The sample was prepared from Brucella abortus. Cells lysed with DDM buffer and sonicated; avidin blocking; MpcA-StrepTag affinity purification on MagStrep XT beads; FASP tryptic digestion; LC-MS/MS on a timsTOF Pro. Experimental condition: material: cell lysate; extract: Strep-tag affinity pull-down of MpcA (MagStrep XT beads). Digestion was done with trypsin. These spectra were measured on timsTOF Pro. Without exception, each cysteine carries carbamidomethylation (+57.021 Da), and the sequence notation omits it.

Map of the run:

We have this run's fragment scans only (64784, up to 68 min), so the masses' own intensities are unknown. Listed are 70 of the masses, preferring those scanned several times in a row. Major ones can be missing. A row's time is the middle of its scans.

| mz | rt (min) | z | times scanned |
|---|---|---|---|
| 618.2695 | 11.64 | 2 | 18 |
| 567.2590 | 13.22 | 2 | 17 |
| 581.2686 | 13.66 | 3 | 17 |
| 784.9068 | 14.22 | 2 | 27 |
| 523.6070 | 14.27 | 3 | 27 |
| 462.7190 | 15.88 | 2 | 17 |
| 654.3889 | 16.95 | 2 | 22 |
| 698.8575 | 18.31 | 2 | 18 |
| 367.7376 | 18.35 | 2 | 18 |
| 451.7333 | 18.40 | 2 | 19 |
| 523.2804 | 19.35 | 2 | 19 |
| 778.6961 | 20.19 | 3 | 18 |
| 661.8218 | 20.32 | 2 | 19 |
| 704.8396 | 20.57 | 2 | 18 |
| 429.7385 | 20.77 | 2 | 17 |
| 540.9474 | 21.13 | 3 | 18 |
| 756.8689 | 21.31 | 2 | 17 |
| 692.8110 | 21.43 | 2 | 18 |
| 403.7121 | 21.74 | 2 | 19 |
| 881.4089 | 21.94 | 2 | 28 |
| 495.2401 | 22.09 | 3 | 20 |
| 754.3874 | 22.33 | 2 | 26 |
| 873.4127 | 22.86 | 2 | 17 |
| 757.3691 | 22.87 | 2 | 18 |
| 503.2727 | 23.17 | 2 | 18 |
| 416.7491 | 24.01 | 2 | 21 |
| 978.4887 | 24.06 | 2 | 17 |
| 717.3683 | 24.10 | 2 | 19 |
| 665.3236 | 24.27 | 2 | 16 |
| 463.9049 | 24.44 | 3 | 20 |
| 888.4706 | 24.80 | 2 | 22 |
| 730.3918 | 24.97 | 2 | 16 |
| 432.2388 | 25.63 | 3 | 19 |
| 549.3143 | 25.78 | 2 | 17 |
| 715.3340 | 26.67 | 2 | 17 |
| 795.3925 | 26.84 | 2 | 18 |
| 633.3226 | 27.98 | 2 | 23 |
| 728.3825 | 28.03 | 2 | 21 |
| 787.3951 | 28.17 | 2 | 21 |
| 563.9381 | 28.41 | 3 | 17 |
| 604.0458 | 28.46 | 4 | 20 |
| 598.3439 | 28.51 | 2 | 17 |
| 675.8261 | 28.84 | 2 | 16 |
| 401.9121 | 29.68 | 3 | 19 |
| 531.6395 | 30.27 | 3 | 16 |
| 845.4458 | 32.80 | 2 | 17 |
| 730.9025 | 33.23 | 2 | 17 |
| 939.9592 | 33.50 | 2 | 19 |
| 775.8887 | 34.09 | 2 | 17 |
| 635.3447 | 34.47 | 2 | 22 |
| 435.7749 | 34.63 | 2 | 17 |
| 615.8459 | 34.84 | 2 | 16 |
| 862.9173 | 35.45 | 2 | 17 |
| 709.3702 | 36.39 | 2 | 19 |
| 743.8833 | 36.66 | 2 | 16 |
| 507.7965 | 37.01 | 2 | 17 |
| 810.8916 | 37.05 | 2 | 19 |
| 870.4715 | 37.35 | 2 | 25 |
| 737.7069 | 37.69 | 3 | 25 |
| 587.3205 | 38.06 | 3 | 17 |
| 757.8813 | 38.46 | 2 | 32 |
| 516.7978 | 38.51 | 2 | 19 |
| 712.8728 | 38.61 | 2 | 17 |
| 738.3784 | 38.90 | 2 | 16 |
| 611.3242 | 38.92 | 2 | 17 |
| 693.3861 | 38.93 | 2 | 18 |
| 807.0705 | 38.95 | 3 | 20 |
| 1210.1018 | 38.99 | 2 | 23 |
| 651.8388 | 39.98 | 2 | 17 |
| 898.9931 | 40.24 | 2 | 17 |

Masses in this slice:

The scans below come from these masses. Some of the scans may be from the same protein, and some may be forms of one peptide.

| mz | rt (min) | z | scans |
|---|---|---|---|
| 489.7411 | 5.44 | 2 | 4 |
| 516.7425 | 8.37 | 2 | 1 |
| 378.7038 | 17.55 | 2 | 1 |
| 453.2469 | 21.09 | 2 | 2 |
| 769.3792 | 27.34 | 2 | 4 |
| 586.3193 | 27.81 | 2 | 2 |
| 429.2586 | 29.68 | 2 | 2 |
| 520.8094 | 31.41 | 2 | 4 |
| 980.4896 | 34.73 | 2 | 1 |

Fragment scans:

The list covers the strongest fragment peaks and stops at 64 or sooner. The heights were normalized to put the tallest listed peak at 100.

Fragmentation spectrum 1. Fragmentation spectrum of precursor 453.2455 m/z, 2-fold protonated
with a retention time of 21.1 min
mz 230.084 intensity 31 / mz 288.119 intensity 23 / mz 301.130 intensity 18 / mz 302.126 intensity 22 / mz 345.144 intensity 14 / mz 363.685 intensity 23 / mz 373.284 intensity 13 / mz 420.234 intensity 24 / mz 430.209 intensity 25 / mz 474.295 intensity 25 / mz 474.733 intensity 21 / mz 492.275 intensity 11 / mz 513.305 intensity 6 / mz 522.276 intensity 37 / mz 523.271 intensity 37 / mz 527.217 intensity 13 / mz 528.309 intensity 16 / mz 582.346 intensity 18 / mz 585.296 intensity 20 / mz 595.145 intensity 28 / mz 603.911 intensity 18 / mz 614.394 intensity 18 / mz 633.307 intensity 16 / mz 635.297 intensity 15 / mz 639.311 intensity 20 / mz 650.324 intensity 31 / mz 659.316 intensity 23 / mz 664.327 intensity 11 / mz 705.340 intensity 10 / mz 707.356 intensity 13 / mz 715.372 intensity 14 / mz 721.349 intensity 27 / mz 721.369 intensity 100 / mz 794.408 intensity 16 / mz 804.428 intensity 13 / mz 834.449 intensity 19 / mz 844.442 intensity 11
Likeliest peptide: AIAQAFER
Certainty: confident, 98%
Other contenders: none
Peak labels:
- y4, 522.276
- b6-NH3, 585.296
- y5-NH3, 633.307
- y5, 650.324
- y6, 721.369
- y7, 834.449

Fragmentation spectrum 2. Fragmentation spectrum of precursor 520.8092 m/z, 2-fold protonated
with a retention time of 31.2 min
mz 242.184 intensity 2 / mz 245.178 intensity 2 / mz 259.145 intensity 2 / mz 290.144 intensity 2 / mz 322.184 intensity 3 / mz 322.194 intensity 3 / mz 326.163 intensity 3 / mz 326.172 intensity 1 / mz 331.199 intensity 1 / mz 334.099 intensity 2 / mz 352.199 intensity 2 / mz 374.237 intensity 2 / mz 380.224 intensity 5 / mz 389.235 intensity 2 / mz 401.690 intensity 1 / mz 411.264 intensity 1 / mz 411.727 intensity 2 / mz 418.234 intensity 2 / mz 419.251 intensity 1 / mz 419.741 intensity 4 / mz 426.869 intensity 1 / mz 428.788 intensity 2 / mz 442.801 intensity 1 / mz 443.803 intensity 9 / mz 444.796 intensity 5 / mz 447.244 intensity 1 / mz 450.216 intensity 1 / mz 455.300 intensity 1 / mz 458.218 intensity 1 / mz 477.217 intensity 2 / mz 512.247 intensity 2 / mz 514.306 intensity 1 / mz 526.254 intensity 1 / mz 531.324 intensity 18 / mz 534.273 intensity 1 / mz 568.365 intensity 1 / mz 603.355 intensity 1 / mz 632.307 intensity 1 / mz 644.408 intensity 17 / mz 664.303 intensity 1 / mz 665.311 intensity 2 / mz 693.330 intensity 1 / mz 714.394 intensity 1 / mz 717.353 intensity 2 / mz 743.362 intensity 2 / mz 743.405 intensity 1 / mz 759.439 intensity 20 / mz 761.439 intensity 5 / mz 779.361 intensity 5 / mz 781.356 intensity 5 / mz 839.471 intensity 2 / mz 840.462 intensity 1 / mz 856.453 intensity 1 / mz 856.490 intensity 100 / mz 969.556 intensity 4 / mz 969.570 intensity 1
Likeliest peptide: ALPDILKDR
Certainty: confident, 99%
Other contenders: none
Peak labels:
- internal LK, 242.184
- y2, 290.144
- internal LPD, 326.172
- y6^2+, 380.224
- y3, 418.234
- y7-H2O^2+, 419.741
- y4-NH3, 514.306
- y4, 531.324
- y5, 644.408
- y6, 759.439
- y7-NH3, 839.471
- y7, 856.490
- y8, 969.570

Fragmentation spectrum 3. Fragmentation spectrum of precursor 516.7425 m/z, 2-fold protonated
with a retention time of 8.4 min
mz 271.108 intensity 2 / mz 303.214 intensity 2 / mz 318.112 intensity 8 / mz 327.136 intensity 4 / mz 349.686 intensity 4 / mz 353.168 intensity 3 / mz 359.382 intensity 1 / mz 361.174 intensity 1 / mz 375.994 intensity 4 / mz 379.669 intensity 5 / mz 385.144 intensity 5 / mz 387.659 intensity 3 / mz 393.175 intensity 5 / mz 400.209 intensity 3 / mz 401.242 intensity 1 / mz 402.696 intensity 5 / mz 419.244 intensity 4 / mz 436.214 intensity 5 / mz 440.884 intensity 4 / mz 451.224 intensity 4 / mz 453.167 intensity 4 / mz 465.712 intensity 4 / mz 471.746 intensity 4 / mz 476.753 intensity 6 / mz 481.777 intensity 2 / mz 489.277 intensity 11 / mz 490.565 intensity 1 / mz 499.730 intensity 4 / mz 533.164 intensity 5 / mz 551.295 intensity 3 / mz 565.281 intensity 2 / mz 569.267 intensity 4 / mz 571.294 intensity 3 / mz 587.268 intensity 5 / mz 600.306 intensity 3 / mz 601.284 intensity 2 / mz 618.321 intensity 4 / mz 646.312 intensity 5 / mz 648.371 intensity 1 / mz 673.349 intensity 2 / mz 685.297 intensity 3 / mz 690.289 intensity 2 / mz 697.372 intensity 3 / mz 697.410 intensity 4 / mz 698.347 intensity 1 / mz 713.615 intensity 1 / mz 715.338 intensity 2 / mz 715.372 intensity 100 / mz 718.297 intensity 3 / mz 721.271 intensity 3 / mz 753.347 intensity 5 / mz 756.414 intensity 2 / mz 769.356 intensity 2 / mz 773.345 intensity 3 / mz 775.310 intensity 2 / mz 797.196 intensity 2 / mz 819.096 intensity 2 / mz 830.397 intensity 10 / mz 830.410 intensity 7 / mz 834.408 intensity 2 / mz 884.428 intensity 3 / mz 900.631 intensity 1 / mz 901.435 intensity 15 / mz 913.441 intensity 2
Likeliest peptide: MADPEADRK
Certainty: confident, 99%
Other contenders: none
Peak labels:
- y2, 303.214
- b3, 318.112
- y8^2+, 451.224
- y4, 489.277
- internal PEADR, 569.267
- y5-H2O, 600.306
- y5, 618.321
- y6-NH3, 698.347
- y6, 715.372
- y7, 830.397
- y8, 901.435

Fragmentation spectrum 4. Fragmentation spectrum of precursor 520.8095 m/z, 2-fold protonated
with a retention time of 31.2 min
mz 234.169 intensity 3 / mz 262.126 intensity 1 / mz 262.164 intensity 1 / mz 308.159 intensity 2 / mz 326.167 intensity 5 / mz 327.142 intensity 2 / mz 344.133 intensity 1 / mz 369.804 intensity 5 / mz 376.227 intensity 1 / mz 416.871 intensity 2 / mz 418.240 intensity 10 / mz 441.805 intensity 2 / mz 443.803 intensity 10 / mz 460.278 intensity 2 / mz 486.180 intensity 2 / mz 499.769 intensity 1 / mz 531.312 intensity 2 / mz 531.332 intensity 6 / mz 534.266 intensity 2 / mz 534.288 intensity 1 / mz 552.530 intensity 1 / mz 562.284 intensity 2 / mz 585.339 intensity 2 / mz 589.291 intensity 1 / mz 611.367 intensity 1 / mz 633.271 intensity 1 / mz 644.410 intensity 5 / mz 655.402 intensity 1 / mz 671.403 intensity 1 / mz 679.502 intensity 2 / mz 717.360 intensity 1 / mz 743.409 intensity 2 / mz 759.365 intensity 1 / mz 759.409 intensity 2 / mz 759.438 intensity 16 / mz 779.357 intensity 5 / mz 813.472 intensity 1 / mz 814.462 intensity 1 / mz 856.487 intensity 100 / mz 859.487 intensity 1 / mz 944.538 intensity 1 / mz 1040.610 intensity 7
Same precursor as scan 2 and at about the same time. Shared peaks include that scan's y3, y4, y5, y6 and y7.
Likeliest peptide: ALPDILKDR
Certainty: confident, 99%
Other contenders: none
Peak labels:
- y3, 418.240
- y4, 531.332
- y5, 644.410
- y6, 759.438
- y7, 856.487
- p, 1040.610

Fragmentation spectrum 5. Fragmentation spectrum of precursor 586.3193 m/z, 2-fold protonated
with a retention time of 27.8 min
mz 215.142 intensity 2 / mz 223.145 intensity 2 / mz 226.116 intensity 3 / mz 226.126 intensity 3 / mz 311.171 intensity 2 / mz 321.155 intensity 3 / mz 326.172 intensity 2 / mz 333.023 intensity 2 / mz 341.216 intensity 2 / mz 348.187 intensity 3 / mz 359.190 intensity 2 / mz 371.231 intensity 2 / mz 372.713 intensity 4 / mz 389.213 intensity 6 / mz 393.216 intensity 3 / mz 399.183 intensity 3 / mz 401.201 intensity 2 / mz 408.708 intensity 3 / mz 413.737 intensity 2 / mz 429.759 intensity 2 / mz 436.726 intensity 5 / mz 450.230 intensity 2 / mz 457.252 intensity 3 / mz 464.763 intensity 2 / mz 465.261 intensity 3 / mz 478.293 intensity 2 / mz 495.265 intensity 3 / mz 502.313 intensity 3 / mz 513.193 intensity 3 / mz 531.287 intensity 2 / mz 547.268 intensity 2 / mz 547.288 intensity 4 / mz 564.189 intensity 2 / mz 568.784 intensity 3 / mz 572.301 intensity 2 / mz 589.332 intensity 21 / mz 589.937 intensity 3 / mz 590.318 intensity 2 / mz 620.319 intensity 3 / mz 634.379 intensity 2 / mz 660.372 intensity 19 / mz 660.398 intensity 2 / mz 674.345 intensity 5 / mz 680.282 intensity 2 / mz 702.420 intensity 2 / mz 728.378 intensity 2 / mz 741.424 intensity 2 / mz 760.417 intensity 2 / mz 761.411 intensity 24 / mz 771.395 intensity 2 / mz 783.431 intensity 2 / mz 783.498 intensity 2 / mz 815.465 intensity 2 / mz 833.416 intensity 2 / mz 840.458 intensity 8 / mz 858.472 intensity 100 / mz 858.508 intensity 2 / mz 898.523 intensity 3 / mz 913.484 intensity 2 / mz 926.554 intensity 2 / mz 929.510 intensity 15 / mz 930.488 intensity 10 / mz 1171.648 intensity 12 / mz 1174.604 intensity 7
Likeliest peptide: EIAPTASLVDR
Certainty: confident, 99%
Other contenders: none
Peak labels:
- a2, 215.142
- internal ASLV, 371.231
- y3, 389.213
- b4-H2O, 393.216
- y9^2+, 465.261
- y5-NH3, 572.301
- y5, 589.332
- y6, 660.372
- y7, 761.411
- b8, 783.431
- y8-H2O, 840.458
- y8, 858.472
- y9, 929.510

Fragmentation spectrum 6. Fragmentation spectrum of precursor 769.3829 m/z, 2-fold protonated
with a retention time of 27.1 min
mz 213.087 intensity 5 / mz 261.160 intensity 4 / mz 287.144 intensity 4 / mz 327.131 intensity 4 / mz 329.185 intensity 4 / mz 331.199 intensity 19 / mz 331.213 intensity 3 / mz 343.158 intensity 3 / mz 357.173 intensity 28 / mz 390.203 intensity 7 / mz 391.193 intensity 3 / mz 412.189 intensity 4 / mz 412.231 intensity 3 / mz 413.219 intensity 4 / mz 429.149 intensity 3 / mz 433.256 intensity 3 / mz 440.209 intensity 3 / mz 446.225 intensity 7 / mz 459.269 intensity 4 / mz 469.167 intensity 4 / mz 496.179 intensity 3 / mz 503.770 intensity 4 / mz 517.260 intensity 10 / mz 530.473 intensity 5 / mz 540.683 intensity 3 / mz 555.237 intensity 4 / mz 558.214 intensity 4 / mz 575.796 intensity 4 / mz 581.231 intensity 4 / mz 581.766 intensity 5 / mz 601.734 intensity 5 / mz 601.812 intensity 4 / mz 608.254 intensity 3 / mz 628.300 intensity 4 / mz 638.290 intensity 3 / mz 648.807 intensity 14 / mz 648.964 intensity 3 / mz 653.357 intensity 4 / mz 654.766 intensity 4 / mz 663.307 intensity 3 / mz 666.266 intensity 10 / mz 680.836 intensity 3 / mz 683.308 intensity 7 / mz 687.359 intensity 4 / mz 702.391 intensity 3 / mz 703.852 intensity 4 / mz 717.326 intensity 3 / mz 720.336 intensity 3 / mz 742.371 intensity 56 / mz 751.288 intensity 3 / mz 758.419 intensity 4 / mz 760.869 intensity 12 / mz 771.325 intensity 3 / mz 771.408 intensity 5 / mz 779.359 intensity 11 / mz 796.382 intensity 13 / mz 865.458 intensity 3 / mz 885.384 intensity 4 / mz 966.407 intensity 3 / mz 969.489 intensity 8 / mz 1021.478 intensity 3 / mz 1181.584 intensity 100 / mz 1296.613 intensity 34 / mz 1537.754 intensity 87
Likeliest peptide: AGLDPDNLPQADPSK
Certainty: confident, 99%
Other contenders: none
Peak labels:
- internal DP, 213.087
- internal PDN, 327.131
- a4, 329.185
- y3, 331.199
- internal DNL, 343.158
- b4, 357.173
- y4, 446.225
- y5, 517.260
- y6-NH3, 628.300
- y12^2+, 648.807
- b7-NH3, 666.266
- b7, 683.308
- y7, 742.371
- p-NH3^2+, 760.869
- b8-NH3, 779.359
- b8, 796.382
- y9, 969.489
- b10, 1021.478
- y11, 1181.584
- y12, 1296.613
- p, 1537.754

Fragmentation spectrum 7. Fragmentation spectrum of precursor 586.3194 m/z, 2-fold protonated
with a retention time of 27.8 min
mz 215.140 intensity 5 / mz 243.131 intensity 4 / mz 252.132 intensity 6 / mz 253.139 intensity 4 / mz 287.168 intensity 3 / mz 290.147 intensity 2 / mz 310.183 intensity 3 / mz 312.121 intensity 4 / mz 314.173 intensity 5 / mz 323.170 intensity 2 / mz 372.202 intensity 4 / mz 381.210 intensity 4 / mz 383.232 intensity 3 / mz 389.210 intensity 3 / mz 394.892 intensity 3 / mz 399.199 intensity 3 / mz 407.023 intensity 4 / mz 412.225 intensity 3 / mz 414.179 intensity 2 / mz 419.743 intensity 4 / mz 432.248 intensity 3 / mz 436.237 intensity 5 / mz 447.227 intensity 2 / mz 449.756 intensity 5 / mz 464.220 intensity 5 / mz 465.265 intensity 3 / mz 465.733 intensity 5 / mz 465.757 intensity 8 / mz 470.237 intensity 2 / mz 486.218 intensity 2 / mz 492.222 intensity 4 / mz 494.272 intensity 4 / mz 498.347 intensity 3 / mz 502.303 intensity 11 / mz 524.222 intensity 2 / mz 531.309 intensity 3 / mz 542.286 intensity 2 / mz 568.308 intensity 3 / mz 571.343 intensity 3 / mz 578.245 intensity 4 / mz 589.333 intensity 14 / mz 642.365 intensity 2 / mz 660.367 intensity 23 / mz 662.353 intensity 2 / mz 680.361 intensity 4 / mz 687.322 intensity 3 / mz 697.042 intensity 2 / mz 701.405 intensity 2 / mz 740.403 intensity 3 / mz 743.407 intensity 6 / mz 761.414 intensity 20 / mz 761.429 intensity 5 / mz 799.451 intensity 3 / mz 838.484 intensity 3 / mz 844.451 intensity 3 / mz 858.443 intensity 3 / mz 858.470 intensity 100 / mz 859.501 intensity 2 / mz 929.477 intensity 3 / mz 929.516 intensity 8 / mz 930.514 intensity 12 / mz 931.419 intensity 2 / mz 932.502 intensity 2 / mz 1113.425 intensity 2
Same precursor as scan 5 and at about the same time. Shared peaks include scan 5's y3, y5, y6, y7, y8, y9 and y9^2+.
Likeliest peptide: EIAPTASLVDR
Certainty: confident, 99%
Other contenders: none
Peak labels:
- a2, 215.140
- b2, 243.131
- y2, 290.147
- b3, 314.173
- y7-H2O^2+, 372.202
- y7^2+, 381.210
- internal IAPT, 383.232
- y3, 389.210
- y9^2+, 465.265
- y4, 502.303
- y5, 589.333
- y6-H2O, 642.365
- y6, 660.367
- y7-H2O, 743.407
- y7, 761.414
- y8, 858.470
- y9, 929.516

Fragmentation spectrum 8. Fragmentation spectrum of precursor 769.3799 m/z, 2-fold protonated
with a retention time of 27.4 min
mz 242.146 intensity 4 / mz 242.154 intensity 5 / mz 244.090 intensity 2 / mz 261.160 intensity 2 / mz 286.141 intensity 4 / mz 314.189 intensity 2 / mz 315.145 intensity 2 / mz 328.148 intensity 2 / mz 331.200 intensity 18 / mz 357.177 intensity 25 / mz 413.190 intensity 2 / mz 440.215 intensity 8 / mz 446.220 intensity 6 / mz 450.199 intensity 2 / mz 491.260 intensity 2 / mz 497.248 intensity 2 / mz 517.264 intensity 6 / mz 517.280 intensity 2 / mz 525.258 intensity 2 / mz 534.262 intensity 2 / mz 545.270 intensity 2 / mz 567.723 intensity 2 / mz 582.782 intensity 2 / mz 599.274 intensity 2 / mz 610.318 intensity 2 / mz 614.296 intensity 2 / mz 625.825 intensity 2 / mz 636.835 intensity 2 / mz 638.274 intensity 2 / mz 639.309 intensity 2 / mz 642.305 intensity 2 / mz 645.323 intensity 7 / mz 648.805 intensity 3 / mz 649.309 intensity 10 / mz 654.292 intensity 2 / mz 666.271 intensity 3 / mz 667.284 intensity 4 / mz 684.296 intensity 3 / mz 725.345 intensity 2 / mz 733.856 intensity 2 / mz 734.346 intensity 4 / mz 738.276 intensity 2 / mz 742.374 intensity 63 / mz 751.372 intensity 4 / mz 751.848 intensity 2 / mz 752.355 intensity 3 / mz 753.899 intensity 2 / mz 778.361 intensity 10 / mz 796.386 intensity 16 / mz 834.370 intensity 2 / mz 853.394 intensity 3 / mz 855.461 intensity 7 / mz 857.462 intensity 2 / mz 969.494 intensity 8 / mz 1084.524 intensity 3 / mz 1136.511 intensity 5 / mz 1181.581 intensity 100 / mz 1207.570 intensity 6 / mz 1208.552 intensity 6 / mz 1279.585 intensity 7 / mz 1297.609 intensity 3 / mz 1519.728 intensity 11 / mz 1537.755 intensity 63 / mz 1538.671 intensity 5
The same precursor as scan 6 and at about the same time. The peaks in common include scan 6's b8, y3, y4, y5, y7, y9, y11 and y12^2+.
Likeliest peptide: AGLDPDNLPQADPSK
Certainty: confident, 99%
Other contenders: none
Peak labels:
- b3, 242.146
- internal GLD, 286.141
- y3, 331.200
- b4, 357.177
- internal PDNL, 440.215
- y4, 446.220
- y5, 517.264
- y10-NH3^2+, 534.262
- y11-NH3^2+, 582.782
- y6, 645.323
- y12^2+, 648.805
- b7-NH3, 666.271
- y7-NH3, 725.345
- y14^2+, 733.856
- y7, 742.374
- b8-H2O, 778.361
- b8, 796.386
- y8, 855.461
- y9, 969.494
- y10, 1084.524
- y11, 1181.581
- b12, 1207.570
- y12-NH3, 1279.585
- p, 1537.755

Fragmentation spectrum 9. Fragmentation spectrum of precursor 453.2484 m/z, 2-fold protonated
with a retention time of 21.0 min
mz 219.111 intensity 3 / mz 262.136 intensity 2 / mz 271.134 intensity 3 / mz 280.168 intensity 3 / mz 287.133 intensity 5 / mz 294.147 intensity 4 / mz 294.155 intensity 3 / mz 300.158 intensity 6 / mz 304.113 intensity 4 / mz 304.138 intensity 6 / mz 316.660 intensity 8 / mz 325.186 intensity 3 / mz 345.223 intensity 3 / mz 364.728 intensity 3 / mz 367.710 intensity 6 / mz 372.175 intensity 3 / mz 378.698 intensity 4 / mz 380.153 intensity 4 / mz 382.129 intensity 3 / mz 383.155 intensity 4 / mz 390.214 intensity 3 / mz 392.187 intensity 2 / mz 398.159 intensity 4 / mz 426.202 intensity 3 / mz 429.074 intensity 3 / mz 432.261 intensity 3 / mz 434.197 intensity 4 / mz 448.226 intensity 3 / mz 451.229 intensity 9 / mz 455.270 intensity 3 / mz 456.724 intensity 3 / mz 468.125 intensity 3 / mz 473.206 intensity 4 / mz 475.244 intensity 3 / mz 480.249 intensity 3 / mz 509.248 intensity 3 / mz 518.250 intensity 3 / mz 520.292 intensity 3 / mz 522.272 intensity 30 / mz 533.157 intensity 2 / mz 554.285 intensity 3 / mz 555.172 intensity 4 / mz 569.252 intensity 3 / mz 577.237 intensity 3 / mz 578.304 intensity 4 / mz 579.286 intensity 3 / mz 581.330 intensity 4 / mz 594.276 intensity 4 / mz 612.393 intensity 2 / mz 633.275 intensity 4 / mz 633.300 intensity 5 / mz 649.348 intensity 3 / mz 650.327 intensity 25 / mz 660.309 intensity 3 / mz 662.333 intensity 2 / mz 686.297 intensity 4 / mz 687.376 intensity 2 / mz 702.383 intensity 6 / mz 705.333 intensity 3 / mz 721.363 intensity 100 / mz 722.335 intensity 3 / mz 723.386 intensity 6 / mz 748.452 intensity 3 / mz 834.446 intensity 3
Same precursor as scan 1 and at about the same time. Shared peaks include that scan's y4, y5, y6 and y7.
Likeliest peptide: AIAQAFER
Certainty: confident, 99%
Other contenders: none
Peak labels:
- internal AF, 219.111
- y2-NH3, 287.133
- y5-H2O^2+, 316.660
- y3-NH3, 434.197
- y3, 451.229
- y4, 522.272
- y5-NH3, 633.300
- y5, 650.327
- y6, 721.363
- y7, 834.446

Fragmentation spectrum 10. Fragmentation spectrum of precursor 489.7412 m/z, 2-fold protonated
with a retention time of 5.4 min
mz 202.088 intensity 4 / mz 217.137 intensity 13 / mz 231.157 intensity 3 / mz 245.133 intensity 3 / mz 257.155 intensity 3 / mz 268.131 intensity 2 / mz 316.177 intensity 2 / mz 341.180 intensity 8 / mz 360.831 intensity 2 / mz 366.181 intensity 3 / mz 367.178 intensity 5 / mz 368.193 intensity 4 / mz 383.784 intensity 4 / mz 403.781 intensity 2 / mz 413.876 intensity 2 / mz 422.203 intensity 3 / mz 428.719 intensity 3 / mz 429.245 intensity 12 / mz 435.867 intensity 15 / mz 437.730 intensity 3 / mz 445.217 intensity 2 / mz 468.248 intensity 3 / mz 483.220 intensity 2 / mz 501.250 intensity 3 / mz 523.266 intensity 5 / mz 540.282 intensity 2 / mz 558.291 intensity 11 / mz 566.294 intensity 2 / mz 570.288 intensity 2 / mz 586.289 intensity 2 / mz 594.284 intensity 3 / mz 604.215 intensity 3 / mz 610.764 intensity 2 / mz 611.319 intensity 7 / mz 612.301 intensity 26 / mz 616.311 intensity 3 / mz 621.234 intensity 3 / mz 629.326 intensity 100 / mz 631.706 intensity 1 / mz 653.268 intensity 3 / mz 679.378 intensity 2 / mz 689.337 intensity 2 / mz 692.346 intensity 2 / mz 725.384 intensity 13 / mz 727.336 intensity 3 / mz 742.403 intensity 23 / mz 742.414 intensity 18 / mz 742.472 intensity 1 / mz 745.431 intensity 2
Likeliest peptide: no confident match

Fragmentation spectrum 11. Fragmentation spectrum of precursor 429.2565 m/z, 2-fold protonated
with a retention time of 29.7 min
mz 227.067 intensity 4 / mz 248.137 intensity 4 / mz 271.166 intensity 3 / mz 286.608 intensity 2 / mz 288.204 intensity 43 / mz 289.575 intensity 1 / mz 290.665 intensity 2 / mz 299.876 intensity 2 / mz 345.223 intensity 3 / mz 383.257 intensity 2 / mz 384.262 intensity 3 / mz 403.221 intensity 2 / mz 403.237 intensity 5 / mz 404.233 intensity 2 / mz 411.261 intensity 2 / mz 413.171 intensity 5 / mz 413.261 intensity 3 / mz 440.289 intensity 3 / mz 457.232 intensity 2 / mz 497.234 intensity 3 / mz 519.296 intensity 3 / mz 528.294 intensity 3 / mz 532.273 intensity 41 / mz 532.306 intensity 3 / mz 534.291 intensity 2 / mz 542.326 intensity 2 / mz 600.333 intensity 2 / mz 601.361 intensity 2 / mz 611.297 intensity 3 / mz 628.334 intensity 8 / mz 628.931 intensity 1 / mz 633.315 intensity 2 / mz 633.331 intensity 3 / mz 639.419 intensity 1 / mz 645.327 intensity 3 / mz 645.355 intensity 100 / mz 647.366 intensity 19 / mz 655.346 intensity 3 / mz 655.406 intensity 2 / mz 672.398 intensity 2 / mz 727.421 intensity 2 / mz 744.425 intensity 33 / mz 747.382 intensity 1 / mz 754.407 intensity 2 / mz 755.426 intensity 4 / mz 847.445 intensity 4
Likeliest peptide: LVIEDIR
Certainty: fairly confident, 90%
Other contenders: LVLEDLR, doubtful, 10%
These differ only by I and L, which have the same mass.
Peak labels (first sequence):
- y2, 288.204
- internal VIED, 457.232
- y4, 532.273
- y5-NH3, 628.334
- y5, 645.355
- y6, 744.425

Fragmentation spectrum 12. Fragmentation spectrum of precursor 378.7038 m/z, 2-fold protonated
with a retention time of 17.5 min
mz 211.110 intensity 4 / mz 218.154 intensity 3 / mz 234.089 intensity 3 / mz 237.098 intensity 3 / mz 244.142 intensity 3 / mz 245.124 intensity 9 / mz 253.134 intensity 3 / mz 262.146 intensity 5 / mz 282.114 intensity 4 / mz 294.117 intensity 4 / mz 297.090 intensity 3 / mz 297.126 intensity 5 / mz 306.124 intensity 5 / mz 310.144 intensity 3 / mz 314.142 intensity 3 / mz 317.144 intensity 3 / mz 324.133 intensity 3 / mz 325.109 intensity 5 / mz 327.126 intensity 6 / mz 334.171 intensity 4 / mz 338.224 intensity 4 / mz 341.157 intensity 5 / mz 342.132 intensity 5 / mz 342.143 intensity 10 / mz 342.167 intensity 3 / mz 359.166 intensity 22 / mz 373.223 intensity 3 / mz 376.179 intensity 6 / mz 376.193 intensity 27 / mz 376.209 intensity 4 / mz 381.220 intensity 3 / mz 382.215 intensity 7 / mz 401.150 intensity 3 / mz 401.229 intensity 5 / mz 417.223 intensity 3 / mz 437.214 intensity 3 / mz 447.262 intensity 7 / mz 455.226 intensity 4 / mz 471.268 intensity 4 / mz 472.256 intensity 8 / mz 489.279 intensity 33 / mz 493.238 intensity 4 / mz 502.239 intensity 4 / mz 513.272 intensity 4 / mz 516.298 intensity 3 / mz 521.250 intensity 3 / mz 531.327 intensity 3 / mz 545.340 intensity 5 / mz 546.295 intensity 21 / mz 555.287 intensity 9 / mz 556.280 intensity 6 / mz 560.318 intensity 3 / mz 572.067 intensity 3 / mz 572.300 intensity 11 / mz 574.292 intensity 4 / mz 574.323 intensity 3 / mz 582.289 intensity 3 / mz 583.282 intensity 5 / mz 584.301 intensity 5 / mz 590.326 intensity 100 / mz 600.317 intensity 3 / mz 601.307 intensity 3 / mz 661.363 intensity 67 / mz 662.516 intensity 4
Likeliest peptide: none found

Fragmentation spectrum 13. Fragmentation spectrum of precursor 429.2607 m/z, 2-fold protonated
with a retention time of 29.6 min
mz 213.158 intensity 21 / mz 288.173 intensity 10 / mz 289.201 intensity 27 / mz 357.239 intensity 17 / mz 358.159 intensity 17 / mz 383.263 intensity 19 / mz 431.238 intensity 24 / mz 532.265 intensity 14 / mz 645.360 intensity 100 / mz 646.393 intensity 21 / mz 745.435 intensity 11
Likeliest peptide: LVIEDIR
Certainty: leaning, 80%
Other contenders: LVLEDLR, doubtful, 5%
These differ only by I and L, which have the same mass.
Peak labels (first sequence):
- b2, 213.158
- internal IED, 358.159
- y4, 532.265
- y5, 645.360

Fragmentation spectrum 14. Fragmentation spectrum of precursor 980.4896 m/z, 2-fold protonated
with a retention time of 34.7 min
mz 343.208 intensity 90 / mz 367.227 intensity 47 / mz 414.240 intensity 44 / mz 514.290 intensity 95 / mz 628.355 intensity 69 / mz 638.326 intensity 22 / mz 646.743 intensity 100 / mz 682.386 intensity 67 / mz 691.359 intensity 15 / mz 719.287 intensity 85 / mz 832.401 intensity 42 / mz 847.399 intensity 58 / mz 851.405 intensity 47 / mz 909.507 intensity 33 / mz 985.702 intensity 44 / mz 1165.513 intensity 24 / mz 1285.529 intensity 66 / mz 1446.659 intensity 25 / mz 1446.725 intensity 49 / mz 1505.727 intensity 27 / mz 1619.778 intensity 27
Likeliest peptide: EVIATPAIGGSNPDSTFQR
Certainty: fairly confident, 90%
Other contenders: none
Peak labels:
- b5, 514.290
- y5, 638.326
- b7, 682.386
- y7-H2O, 832.401
- b10, 909.507
- y11, 1165.513
- y14, 1446.725

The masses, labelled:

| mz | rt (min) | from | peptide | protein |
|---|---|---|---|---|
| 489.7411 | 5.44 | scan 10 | no label | - |
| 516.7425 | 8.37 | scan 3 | MADPEADRK | entC |
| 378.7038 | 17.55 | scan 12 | no label | - |
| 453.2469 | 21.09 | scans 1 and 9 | AIAQAFER | entC |
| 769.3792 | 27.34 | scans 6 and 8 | AGLDPDNLPQADPSK | 2-nitropropane dioxygenase family protein (Q578V3) |
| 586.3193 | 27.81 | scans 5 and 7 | EIAPTASLVDR | 2-nitropropane dioxygenase family protein (Q578V3) |
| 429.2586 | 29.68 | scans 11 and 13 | LVIEDIR | entC |
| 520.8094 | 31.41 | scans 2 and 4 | ALPDILKDR | 2-nitropropane dioxygenase family protein (Q578V3) |
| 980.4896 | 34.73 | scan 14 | EVIATPAIGGSNPDSTFQR | entC |

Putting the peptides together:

- Scans 1, 3, 9, 11, 13 and 14: 4 peptides of isochorismate synthase (entC, Q57A66). These scans cover residues 39-65, 217-225 and 242-248 of its 391 residues.
- Scans 2, 4, 5, 6, 7 and 8: 3 peptides of 2-nitropropane dioxygenase family protein (BruAb2_0402, Q578V3). These scans cover residues 2-10, 253-267 and 296-306 of its 322 residues.